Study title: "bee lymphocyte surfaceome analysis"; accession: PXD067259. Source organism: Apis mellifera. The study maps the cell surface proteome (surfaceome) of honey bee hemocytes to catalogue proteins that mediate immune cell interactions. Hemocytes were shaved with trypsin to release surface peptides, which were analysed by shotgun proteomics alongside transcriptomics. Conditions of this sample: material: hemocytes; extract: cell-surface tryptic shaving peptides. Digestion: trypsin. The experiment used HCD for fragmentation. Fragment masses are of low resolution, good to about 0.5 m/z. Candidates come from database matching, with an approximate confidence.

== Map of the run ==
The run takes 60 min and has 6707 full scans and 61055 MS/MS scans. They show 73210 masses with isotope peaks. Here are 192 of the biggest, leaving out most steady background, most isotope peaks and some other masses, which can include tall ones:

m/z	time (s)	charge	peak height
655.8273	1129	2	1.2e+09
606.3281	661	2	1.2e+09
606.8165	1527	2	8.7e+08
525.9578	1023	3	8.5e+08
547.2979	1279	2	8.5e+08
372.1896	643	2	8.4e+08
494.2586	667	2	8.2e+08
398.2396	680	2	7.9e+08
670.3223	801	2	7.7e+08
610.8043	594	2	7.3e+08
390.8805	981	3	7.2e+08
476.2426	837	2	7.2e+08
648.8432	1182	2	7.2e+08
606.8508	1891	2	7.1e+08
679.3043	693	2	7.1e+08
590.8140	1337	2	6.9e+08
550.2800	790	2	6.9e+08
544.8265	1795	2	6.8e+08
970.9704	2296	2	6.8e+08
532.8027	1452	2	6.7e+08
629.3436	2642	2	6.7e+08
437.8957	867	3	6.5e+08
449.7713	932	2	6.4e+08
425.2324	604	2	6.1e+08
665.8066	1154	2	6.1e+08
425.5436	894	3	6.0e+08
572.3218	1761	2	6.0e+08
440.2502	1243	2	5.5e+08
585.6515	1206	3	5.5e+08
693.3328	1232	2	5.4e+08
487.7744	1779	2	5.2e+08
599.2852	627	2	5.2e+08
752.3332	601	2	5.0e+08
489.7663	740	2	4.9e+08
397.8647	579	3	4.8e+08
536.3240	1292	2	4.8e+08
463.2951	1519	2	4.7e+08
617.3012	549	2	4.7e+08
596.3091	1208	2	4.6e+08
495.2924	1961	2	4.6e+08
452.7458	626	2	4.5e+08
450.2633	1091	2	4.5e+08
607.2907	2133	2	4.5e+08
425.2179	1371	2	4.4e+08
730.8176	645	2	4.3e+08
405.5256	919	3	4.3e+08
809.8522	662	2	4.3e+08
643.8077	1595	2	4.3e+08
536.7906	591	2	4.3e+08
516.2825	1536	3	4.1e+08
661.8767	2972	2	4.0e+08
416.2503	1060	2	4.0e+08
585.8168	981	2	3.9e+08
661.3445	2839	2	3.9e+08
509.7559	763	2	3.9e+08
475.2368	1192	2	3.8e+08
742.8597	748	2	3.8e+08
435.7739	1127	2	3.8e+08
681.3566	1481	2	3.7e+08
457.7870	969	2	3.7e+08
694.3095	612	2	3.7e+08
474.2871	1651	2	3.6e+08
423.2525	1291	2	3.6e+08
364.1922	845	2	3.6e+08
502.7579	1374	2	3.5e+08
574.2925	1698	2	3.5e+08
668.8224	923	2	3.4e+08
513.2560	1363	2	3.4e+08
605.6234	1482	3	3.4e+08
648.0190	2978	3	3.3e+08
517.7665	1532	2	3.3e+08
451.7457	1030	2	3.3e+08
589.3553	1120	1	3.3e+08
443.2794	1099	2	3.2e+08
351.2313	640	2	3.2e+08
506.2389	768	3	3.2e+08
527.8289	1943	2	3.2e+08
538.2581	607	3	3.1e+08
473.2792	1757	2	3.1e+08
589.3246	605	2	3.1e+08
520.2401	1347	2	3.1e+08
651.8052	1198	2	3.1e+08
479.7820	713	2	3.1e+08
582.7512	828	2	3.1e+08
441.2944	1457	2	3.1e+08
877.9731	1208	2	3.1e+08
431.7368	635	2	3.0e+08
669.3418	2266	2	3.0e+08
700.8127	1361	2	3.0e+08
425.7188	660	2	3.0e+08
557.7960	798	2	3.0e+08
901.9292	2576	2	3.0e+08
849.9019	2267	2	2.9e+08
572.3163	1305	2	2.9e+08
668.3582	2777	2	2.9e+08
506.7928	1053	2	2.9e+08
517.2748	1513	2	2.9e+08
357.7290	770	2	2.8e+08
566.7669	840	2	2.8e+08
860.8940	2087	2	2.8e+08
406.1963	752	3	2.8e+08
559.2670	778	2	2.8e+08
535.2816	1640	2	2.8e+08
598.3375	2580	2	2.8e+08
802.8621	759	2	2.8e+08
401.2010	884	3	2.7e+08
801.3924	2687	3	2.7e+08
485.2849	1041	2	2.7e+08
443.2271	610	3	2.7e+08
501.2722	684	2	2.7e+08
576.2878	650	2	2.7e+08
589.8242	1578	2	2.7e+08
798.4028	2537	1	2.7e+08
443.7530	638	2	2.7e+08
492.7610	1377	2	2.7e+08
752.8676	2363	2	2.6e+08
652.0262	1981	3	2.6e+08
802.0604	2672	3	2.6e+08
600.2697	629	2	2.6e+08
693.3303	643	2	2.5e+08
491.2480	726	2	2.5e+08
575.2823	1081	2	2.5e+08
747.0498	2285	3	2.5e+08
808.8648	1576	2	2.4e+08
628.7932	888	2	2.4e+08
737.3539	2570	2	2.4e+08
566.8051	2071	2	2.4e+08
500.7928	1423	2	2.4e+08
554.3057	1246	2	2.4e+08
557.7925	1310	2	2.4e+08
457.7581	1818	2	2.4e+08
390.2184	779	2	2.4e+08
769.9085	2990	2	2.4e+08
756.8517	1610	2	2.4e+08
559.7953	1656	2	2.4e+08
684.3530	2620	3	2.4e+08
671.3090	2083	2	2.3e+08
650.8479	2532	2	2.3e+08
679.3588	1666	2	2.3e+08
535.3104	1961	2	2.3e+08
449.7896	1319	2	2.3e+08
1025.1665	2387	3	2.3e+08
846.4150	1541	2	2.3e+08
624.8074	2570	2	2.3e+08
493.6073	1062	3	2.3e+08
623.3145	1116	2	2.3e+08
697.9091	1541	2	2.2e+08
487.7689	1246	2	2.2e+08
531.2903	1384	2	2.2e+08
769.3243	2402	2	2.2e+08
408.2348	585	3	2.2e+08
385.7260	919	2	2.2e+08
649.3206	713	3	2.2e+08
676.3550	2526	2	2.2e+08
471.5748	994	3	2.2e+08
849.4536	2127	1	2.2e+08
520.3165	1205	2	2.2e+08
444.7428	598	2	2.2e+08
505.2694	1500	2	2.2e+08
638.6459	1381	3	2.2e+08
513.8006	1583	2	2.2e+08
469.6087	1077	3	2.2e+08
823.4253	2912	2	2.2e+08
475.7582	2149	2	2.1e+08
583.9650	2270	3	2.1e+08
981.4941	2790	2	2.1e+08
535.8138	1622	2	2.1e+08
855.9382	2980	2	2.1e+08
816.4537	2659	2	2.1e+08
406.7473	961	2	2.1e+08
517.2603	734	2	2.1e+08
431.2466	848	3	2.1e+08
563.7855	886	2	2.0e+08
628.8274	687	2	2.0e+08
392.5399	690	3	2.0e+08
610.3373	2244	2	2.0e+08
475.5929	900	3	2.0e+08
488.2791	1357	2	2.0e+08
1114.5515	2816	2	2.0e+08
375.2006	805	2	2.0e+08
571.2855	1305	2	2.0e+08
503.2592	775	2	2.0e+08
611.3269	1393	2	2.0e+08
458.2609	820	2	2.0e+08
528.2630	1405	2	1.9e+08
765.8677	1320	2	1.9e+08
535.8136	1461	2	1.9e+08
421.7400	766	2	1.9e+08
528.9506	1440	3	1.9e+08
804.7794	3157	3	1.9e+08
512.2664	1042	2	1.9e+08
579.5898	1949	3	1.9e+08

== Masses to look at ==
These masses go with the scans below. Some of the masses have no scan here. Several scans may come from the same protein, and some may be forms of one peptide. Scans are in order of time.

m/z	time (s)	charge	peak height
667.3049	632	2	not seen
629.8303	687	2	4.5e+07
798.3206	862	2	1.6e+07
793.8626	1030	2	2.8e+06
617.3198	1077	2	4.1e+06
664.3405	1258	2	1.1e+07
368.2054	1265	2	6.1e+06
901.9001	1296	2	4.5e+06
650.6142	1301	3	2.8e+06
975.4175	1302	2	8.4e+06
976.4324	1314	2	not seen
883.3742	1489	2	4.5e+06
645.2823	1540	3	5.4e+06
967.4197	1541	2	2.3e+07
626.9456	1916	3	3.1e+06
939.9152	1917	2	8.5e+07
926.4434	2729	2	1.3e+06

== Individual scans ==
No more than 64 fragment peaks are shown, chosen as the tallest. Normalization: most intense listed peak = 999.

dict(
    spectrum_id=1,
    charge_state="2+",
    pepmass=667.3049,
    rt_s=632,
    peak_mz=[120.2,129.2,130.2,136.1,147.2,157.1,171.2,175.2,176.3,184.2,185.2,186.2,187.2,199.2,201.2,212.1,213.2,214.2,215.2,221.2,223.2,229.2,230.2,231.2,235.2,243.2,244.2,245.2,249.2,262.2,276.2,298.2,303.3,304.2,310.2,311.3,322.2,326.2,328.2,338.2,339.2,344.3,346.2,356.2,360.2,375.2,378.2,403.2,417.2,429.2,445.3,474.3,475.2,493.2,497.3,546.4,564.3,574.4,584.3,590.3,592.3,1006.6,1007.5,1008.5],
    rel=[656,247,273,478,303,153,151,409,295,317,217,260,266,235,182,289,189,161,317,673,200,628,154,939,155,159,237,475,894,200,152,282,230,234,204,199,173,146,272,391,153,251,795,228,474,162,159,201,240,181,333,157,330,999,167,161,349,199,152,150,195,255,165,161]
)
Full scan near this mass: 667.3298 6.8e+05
Fragment annotation: no ion series assigned
Rank 1: no confident match

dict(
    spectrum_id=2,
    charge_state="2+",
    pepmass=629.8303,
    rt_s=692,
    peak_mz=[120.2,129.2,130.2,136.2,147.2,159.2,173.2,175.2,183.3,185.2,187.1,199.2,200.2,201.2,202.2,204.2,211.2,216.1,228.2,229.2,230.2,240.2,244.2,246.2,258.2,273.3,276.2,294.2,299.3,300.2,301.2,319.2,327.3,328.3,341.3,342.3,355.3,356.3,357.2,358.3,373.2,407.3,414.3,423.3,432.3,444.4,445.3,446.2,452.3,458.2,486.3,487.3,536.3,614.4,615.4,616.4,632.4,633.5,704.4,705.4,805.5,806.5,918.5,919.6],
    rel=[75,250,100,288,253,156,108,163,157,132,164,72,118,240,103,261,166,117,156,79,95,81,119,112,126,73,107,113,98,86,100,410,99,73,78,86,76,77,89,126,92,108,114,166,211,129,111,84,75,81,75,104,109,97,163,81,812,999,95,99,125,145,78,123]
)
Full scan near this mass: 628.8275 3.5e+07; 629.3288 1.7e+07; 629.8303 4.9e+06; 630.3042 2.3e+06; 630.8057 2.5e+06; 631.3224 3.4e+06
Fragment annotation: 147.2: y1, 204.2: y2, 319.2: y3, 633.5: y6, 805.5: y8, 918.5: y9, 185.2: b2, 341.3: b3, 129.2: y1-H2O, 301.2: y3-H2O, 487.3: y4-H2O, 615.4: y6-H2O, 159.2: imm. W
Rank 1: PSRLATAGWDGK
Assignment confidence: high
From: Pre-mRNA-processing factor 17 (413523, A0A7M7R996)

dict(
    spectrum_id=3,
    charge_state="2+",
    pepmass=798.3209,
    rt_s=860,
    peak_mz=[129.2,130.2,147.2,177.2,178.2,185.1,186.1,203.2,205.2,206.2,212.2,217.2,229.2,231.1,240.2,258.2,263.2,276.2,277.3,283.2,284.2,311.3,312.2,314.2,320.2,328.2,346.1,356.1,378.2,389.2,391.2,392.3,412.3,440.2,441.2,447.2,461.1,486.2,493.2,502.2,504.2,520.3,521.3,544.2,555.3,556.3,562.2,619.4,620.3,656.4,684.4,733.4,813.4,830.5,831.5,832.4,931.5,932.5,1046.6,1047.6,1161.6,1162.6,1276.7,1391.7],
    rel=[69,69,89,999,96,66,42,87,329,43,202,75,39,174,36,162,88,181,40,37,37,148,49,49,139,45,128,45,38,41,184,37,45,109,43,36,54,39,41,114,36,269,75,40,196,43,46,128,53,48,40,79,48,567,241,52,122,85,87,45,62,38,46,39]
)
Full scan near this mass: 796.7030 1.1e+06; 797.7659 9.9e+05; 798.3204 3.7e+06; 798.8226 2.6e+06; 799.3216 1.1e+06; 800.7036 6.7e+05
Fragment annotation: 147.2: y1, 276.2: y2, 391.2: y3, 520.3: y4, 619.4: y5, 733.4: y6, 830.5: y7, 931.5: y8, 1046.6: y9, 1161.6: y10, 1276.7: y11, 1391.7: y12, 205.2: b2, 320.2: b3, 129.2: y1-H2O, 130.2: y1-NH3, 258.2: y2-H2O, 502.2: y4-H2O, 813.4: y7-NH3, 177.2: a2, 392.3: y3 13C, 521.3: y4 13C, 620.3: y5 13C, 831.5: y7 13C, 932.5: y8 13C, 1047.6: y9 13C, 1162.6: y10 13C
Rank 1: GFDDDDTPNVEDEK
Assignment confidence: high
From: Heat shock protein 83 (408928, A0A8U0WQG7)

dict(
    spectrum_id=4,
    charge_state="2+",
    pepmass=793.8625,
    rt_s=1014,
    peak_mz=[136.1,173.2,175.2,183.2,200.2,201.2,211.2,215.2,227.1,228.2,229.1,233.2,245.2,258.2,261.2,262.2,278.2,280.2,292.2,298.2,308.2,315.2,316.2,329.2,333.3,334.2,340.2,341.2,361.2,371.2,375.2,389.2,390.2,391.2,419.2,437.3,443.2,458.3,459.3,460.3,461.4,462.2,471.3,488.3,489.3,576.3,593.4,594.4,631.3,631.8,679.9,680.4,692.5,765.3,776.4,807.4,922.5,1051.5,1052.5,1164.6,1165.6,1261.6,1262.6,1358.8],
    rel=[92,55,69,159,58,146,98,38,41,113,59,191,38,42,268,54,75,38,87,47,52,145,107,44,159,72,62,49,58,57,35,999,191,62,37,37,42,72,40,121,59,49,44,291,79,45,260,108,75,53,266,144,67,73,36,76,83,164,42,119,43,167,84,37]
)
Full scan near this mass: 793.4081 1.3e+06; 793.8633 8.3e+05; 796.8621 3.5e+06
Fragment annotation: 175.2: y1, 262.2: y2, 333.3: y3, 692.5: y6, 807.4: y7, 922.5: y8, 1051.5: y9, 1164.6: y10, 1261.6: y11, 631.3: y11^2, 1358.8: y12, 679.9: y12^2, 229.1: b2, 245.2: y2-NH3, 315.2: y3-H2O, 211.2: b2-H2O, 308.2: b3-H2O, 201.2: a2, 298.2: a3, 1052.5: y9 13C, 1165.6: y10 13C, 1262.6: y11 13C
Rank 1: EVPPLEDDTEEASR
Assignment confidence: high
From: Heat shock protein 83 (408928, A0A8U0WQG7)

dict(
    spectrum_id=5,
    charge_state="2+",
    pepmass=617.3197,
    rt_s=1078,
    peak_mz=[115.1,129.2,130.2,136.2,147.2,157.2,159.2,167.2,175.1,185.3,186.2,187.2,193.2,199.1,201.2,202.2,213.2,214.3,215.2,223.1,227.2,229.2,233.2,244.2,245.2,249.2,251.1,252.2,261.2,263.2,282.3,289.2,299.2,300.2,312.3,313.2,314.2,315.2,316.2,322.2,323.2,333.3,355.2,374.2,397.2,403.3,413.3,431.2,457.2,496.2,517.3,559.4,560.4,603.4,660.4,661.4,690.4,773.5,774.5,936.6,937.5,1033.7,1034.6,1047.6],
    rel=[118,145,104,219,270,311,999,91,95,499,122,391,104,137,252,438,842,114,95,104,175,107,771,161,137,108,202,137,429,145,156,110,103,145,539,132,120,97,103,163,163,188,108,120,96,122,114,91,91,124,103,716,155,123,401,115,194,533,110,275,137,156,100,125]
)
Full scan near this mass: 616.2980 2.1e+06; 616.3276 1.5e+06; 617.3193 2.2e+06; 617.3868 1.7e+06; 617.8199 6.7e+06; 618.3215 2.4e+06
Fragment annotation: 147.2: y1, 289.2: y3, 403.3: y4, 603.4: y6, 690.4: y7, 1047.6: y10, 187.2: b2, 316.2: b3, 431.2: b4, 129.2: y1-H2O, 201.2: y2-NH3, 413.3: b4-H2O, 159.2: a2
Rank 1: SVEDLSSINAAK
Assignment confidence: high
From: Uncharacterized protein LOC726722 (LOC726722, A0A7M7MH87)

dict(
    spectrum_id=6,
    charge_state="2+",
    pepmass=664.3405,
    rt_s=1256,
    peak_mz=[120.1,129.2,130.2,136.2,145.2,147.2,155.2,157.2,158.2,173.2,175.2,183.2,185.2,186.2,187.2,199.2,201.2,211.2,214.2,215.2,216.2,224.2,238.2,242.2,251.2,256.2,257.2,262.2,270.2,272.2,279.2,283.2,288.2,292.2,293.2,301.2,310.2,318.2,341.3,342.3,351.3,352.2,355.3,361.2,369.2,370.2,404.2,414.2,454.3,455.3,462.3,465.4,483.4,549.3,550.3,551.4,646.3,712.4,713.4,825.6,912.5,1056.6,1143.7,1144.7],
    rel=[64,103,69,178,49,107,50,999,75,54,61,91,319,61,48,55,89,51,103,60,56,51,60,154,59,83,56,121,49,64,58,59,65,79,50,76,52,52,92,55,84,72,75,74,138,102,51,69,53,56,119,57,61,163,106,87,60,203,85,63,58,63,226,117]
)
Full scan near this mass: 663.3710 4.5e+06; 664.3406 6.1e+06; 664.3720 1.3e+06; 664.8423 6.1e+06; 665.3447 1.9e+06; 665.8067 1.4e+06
Fragment annotation: 147.2: y1, 262.2: y2, 361.2: y3, 462.3: y4, 549.3: y5, 712.4: y6, 825.6: y7, 912.5: y8, 1056.6: y10, 1143.7: y11, 185.2: b2, 272.2: b3, 129.2: y1-H2O, 157.2: a2, 301.2: a4, 136.2: imm. Y, 713.4: y6 13C, 1144.7: y11 13C
Rank 1: AISGSSIYSTVDK
Assignment confidence: high
From: Uncharacterized protein LOC726722 (LOC726722, A0A7M7MH87)

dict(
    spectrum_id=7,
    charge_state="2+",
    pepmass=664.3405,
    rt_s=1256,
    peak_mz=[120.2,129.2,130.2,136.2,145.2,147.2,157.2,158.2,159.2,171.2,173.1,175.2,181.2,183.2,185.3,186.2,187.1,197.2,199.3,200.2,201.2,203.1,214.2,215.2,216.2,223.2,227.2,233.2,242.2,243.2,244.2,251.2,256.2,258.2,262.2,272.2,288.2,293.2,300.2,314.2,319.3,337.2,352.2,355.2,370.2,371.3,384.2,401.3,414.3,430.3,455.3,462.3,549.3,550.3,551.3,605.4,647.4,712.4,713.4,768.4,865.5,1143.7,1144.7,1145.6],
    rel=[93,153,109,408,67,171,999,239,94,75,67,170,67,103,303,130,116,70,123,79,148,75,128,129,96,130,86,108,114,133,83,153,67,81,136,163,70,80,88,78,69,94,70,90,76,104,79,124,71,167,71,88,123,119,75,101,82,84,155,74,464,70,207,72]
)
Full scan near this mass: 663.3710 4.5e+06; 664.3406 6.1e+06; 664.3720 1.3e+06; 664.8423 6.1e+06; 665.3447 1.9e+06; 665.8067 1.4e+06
The same precursor as scan 6 and at about the same time. The peaks in common include scan 6's b2, b3, y1, y2, y4, y5, y6 and y11.
Fragment annotation: 147.2: y1, 262.2: y2, 462.3: y4, 549.3: y5, 712.4: y6, 1143.7: y11, 185.3: b2, 272.2: b3, 129.2: y1-H2O, 157.2: a2, 136.2: imm. Y
Rank 1: AISGSSIYSTVDK
Assignment confidence: high
From: Uncharacterized protein LOC726722 (LOC726722, A0A7M7MH87)

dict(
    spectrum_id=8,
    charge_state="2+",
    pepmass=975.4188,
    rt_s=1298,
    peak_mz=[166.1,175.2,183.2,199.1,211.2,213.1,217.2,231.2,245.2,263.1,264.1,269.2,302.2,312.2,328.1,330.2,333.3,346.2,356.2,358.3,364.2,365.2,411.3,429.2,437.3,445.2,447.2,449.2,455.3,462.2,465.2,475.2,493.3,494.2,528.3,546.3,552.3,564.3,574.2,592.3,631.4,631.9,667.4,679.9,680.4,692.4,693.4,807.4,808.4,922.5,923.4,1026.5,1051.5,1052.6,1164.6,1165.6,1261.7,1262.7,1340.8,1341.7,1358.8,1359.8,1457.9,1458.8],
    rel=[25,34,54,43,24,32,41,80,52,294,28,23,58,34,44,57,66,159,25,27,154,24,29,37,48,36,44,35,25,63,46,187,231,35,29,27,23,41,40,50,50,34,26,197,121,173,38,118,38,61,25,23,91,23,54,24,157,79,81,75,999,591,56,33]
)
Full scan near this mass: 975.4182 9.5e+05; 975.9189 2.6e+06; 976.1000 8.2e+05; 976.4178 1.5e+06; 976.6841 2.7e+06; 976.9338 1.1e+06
Compared with scan 4, this peptide measures about 363.11 Da heavier. Shared peaks include scan 4's y7, y8, y9, y10, y11, y11^2, y12 and y12^2. Shifted by that mass: that scan's b2 to 592.3 (b5 here).
Fragment annotation: 175.2: y1, 333.3: y3, 462.2: y4, 692.4: y6, 807.4: y7, 922.5: y8, 1051.5: y9, 1164.6: y10, 1261.7: y11, 631.4: y11^2, 1358.8: y12, 679.9: y12^2, 1457.9: y13, 263.1: b2, 364.2: b3, 493.3: b4, 592.3: b5, 445.2: y4-NH3, 1340.8: y12-H2O, 346.2: b3-H2O, 475.2: b4-H2O, 465.2: a4, 564.3: a5, 365.2: b3 13C, 494.2: b4 13C, 693.4: y6 13C, 808.4: y7 13C, 923.4: y8 13C, 1052.6: y9 13C, 1165.6: y10 13C, 1262.7: y11 13C, 1359.8: y12 13C, 1458.8: y13 13C
Rank 1: M[+15.9949]DTEVPPLEDDTEEASR
Assignment confidence: high
From: Heat shock protein 83 (408928, A0A8U0WQG7)

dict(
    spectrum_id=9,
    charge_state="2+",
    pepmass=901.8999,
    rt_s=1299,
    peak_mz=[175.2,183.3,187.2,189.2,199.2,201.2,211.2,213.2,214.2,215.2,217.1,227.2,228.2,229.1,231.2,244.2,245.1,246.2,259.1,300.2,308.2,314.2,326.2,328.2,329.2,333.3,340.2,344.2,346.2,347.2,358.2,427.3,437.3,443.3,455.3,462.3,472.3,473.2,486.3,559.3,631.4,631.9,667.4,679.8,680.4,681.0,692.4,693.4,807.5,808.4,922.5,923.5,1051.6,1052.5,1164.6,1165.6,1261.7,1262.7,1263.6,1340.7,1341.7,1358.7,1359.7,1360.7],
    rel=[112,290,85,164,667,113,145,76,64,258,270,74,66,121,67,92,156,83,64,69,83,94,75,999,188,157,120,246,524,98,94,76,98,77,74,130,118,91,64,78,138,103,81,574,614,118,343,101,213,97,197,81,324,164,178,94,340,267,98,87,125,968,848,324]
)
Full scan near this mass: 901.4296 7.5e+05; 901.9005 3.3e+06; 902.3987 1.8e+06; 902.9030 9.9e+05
Relative to scan 4, the neutral mass is about 216.07 Da heavier. Shared peaks include scan 4's y7, y8, y9, y10, y11, y11^2, y12 and y12^2.
Fragment annotation: 175.2: y1, 333.3: y3, 462.3: y4, 692.4: y6, 807.5: y7, 922.5: y8, 1051.6: y9, 1164.6: y10, 1261.7: y11, 631.4: y11^2, 1358.7: y12, 679.8: y12^2, 217.1: b2, 346.2: b3, 1341.7: b12, 244.2: y2-H2O, 245.1: y2-NH3, 1340.7: y12-H2O, 199.2: b2-H2O, 328.2: b3-H2O, 427.3: b4-H2O, 189.2: a2, 693.4: y6 13C, 808.4: y7 13C, 923.5: y8 13C, 1052.5: y9 13C, 1165.6: y10 13C, 1262.7: y11 13C, 1359.7: y12 13C
Rank 1: DTEVPPLEDDTEEASR
Assignment confidence: high
From: Heat shock protein 83 (408928, A0A8U0WQG7)

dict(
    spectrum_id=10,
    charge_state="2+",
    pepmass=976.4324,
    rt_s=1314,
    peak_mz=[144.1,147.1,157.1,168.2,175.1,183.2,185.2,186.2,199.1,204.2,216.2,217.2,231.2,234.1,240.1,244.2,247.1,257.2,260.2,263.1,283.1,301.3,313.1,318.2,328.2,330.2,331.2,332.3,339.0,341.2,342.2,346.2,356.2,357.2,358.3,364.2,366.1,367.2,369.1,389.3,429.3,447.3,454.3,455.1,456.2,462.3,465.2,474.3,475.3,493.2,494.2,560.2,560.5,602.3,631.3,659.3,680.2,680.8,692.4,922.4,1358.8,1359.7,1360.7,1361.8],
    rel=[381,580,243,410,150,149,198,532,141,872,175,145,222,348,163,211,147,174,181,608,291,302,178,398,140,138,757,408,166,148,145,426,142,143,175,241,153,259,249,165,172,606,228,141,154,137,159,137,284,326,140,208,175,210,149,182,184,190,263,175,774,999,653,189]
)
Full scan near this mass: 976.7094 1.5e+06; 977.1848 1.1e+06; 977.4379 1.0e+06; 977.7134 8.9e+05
Fragment annotation: 175.1: y1, 462.3: y4, 692.4: y6, 922.4: y8, 631.3: y11^2, 1358.8: y12, 263.1: b2, 364.2: b3, 493.2: b4, 1359.7: b12, 157.1: y1-H2O, 244.2: y2-H2O, 346.2: b3-H2O, 475.3: b4-H2O, 465.2: a4, 494.2: b4 13C, 1360.7: b12 13C
Rank 1: M[+15.9949]DTEVPPLEDDTEEASR with an M+2 precursor
Assignment confidence: fairly high
From: Heat shock protein 83 (408928, A0A8U0WQG7)

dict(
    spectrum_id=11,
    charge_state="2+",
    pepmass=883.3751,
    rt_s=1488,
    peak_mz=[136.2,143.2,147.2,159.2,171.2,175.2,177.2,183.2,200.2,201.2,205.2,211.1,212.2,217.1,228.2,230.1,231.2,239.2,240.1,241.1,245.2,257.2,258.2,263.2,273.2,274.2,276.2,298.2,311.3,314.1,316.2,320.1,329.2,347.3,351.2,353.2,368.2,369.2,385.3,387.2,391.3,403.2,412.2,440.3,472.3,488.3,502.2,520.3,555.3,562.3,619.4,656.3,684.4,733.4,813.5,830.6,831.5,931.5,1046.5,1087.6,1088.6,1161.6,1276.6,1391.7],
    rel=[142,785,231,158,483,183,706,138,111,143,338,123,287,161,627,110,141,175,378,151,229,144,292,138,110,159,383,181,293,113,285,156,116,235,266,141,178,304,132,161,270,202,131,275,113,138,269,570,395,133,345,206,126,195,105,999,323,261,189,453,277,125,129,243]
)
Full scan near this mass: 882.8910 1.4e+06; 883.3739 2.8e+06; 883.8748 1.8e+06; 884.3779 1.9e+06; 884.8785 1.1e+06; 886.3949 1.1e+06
Against scan 3, the neutral mass is about 170.11 Da heavier. The peaks in common include that scan's y5, y6, y7, y8, y9, y10, y11 and y12.
Fragment annotation: 147.2: y1, 276.2: y2, 391.3: y3, 520.3: y4, 619.4: y5, 733.4: y6, 830.6: y7, 931.5: y8, 1046.5: y9, 1161.6: y10, 1276.6: y11, 1391.7: y12, 171.2: b2, 228.2: b3, 258.2: y2-H2O, 502.2: y4-H2O, 813.5: y7-NH3, 472.3: b5-H2O, 143.2: a2, 200.2: a3, 347.3: a4, 831.5: y7 13C
Rank 1: GLGFDDDDTPNVEDEK
Assignment confidence: high
From: Heat shock protein 83 (408928, A0A8U0WQG7)

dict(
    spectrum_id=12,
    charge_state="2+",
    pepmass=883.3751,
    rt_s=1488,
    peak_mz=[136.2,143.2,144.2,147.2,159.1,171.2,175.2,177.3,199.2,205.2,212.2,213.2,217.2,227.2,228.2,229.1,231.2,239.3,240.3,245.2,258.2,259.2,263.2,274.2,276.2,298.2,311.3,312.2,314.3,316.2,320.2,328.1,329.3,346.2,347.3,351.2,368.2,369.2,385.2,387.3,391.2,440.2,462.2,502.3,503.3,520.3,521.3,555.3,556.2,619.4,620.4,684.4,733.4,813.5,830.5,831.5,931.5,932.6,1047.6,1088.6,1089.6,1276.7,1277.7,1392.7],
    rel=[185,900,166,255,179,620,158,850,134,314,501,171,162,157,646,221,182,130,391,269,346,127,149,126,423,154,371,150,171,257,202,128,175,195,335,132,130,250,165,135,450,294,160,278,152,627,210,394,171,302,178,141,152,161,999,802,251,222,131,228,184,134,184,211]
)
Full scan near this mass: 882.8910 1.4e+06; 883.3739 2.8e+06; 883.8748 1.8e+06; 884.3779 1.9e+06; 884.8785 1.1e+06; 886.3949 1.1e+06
Same precursor as scan 11 and at about the same time. Recurring here: that scan's y2, y3, y4, y5, y6, y7, y8 and y11.
Fragment annotation: 147.2: y1, 276.2: y2, 391.2: y3, 520.3: y4, 619.4: y5, 733.4: y6, 830.5: y7, 931.5: y8, 1276.7: y11, 171.2: b2, 228.2: b3, 258.2: y2-H2O, 502.3: y4-H2O, 813.5: y7-NH3, 143.2: a2, 347.3: a4, 521.3: y4 13C
Rank 1: GLGFDDDDTPNVEDEK
Assignment confidence: high
From: Heat shock protein 83 (408928, A0A8U0WQG7)

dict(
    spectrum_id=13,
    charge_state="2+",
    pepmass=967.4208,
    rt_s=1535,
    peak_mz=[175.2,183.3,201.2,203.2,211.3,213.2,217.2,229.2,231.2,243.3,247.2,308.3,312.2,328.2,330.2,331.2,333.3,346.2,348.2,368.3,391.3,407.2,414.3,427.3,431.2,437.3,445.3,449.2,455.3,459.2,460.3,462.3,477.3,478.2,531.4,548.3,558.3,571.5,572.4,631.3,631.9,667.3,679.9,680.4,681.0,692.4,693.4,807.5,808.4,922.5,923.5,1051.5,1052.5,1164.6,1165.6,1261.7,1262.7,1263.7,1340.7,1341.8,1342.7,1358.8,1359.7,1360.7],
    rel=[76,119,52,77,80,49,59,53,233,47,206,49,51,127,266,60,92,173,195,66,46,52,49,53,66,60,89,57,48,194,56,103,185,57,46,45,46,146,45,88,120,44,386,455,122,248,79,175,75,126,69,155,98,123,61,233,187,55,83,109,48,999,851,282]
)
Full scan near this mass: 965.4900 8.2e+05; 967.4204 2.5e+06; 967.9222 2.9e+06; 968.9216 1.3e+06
Against scan 8, the neutral mass is about 16.00 Da lighter. Shared peaks include scan 8's y7, y8, y9, y10, y11, y11^2, y12 and y12^2. Moved by the same mass: scan 8's b2 to 247.2, b3 to 348.2, b4 to 477.3.
Fragment annotation: 175.2: y1, 333.3: y3, 462.3: y4, 692.4: y6, 807.5: y7, 922.5: y8, 1051.5: y9, 1164.6: y10, 1261.7: y11, 631.3: y11^2, 1358.8: y12, 679.9: y12^2, 247.2: b2, 348.2: b3, 477.3: b4, 445.3: y4-NH3, 1340.7: y12-H2O, 1341.8: y12-NH3, 229.2: b2-H2O, 330.2: b3-H2O, 459.2: b4-H2O, 558.3: b5-H2O, 449.2: a4, 548.3: a5, 478.2: b4 13C, 693.4: y6 13C, 808.4: y7 13C, 923.5: y8 13C, 1052.5: y9 13C, 1165.6: y10 13C, 1262.7: y11 13C, 1342.7: y12-NH3 13C, 1359.7: y12 13C
Rank 1: MDTEVPPLEDDTEEASR
Assignment confidence: high
From: Heat shock protein 83 (408928, A0A8U0WQG7)

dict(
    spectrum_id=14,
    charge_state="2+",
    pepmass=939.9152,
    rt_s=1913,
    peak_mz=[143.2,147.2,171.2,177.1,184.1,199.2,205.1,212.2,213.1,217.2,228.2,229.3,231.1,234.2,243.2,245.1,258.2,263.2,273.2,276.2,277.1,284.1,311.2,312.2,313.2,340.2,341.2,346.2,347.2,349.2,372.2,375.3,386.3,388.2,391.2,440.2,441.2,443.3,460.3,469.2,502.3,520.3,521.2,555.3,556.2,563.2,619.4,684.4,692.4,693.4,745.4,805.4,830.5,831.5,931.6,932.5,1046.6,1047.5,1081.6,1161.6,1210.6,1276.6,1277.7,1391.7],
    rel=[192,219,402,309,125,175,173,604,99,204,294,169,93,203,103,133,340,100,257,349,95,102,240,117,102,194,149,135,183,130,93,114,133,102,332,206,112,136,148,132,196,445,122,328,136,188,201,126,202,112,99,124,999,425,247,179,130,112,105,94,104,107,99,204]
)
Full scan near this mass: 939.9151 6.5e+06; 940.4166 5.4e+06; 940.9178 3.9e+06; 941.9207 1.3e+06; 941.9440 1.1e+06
Against scan 11, this peptide measures about 113.08 Da heavier. Recurring here: scan 11's y3, y4, y5, y7, y9, y10, y11 and y12. Shifted by that mass: that scan's b2 to 284.1 (b3 here).
Fragment annotation: 147.2: y1, 276.2: y2, 391.2: y3, 520.3: y4, 619.4: y5, 830.5: y7, 1046.6: y9, 1161.6: y10, 1276.6: y11, 1391.7: y12, 171.2: b2, 284.1: b3, 258.2: y2-H2O, 502.3: y4-H2O, 143.2: a2, 805.4: a8, 521.2: y4 13C, 831.5: y7 13C, 1277.7: y11 13C
Rank 1: LGLGFDDDDTPNVEDEK
Assignment confidence: high
From: Heat shock protein 83 (408928, A0A8U0WQG7)

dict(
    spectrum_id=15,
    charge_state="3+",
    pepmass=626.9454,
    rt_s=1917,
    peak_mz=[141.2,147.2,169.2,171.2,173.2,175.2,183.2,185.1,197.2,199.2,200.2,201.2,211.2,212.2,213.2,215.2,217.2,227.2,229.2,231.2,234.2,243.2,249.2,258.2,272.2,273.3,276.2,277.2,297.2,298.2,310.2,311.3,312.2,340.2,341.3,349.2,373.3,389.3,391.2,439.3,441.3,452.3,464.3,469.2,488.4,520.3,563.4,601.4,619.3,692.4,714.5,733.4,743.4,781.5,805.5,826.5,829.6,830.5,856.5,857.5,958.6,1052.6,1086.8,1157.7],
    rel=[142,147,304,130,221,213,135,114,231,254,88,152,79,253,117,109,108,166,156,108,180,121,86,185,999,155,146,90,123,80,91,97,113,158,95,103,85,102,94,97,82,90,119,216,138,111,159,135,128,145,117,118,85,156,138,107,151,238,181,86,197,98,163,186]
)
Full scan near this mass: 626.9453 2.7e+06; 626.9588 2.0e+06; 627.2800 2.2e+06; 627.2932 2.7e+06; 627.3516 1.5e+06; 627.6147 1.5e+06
The same neutral mass as scan 14, at another charge and at about the same time. Recurring here: that scan's b2, y1, y2, y3, y4, y5 and y7.
Fragment annotation: 147.2: y1, 276.2: y2, 391.2: y3, 520.3: y4, 619.3: y5, 310.2: y5^2, 733.4: y6, 830.5: y7, 171.2: b2, 488.4: b5, 258.2: y2-H2O, 373.3: y3-H2O, 601.4: y5-H2O
Rank 1: LGLGFDDDDTPNVEDEK
Assignment confidence: fairly high
From: Heat shock protein 83 (408928, A0A8U0WQG7)

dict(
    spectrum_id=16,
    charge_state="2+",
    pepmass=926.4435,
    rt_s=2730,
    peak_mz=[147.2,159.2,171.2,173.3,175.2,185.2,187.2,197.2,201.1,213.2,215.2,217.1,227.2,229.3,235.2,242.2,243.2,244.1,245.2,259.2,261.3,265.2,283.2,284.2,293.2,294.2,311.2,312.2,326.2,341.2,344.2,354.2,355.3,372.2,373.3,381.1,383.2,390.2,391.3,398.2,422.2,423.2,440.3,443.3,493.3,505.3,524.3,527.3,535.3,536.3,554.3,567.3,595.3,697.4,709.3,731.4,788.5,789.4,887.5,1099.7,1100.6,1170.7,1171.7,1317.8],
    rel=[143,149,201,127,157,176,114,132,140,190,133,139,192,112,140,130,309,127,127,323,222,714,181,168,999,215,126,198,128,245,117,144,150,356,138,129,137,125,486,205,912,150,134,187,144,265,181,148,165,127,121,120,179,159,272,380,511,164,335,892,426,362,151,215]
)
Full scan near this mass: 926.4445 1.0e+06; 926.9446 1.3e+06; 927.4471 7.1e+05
Fragment annotation: 147.2: y1, 294.2: y2, 391.3: y3, 505.3: y4, 731.4: y6, 788.5: y7, 887.5: y8, 1099.7: y10, 1170.7: y11, 1317.8: y12, 293.2: b2, 422.2: b3, 535.3: b4, 265.2: a2, 423.2: b3 13C, 789.4: y7 13C, 1100.6: y10 13C, 1171.7: y11 13C
Rank 1: YEELFAPDVGPENPFK
Assignment confidence: high
From: Pre-mRNA-processing factor 17 (413523, A0A7M7R996)

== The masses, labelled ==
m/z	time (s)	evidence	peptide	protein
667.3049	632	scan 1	not assigned	-
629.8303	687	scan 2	PSRLATAGWDGK	Pre-mRNA-processing factor 17 (A0A7M7R996)
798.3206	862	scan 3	GFDDDDTPNVEDEK	Heat shock protein 83 (A0A8U0WQG7)
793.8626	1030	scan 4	EVPPLEDDTEEASR	Heat shock protein 83 (A0A8U0WQG7)
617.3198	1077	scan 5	SVEDLSSINAAK	Uncharacterized protein LOC726722 (A0A7M7MH87)
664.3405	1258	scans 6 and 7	AISGSSIYSTVDK	Uncharacterized protein LOC726722 (A0A7M7MH87)
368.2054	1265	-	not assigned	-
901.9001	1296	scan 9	DTEVPPLEDDTEEASR	Heat shock protein 83 (A0A8U0WQG7)
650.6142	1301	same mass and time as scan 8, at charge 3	M[+15.9949]DTEVPPLEDDTEEASR	Heat shock protein 83 (A0A8U0WQG7)
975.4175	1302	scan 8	M[+15.9949]DTEVPPLEDDTEEASR	Heat shock protein 83 (A0A8U0WQG7)
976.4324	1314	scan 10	M[+15.9949]DTEVPPLEDDTEEASR with an M+2 precursor	Heat shock protein 83 (A0A8U0WQG7)
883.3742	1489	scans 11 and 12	GLGFDDDDTPNVEDEK	Heat shock protein 83 (A0A8U0WQG7)
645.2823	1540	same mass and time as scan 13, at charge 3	MDTEVPPLEDDTEEASR	Heat shock protein 83 (A0A8U0WQG7)
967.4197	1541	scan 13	MDTEVPPLEDDTEEASR	Heat shock protein 83 (A0A8U0WQG7)
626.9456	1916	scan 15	LGLGFDDDDTPNVEDEK	Heat shock protein 83 (A0A8U0WQG7)
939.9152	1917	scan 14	LGLGFDDDDTPNVEDEK	Heat shock protein 83 (A0A8U0WQG7)
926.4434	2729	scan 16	YEELFAPDVGPENPFK	Pre-mRNA-processing factor 17 (A0A7M7R996)

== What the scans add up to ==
- Scans 2 and 16: 2 peptides of Pre-mRNA-processing factor 17 (413523, A0A7M7R996). These scans cover residues 82-97 and 562-573 of its 578 residues.
- Scans 3, 4, 8, 9, 10, 11, 12, 13, 14 and 15: 6 peptides of Heat shock protein 83 (408928, A0A8U0WQG7). These scans cover residues 686-719 of its 724 residues.
- Scans 5, 6 and 7: 2 peptides of Uncharacterized protein LOC726722 (LOC726722, A0A7M7MH87). These scans cover residues 102-114 and 355-366 of its 628 residues.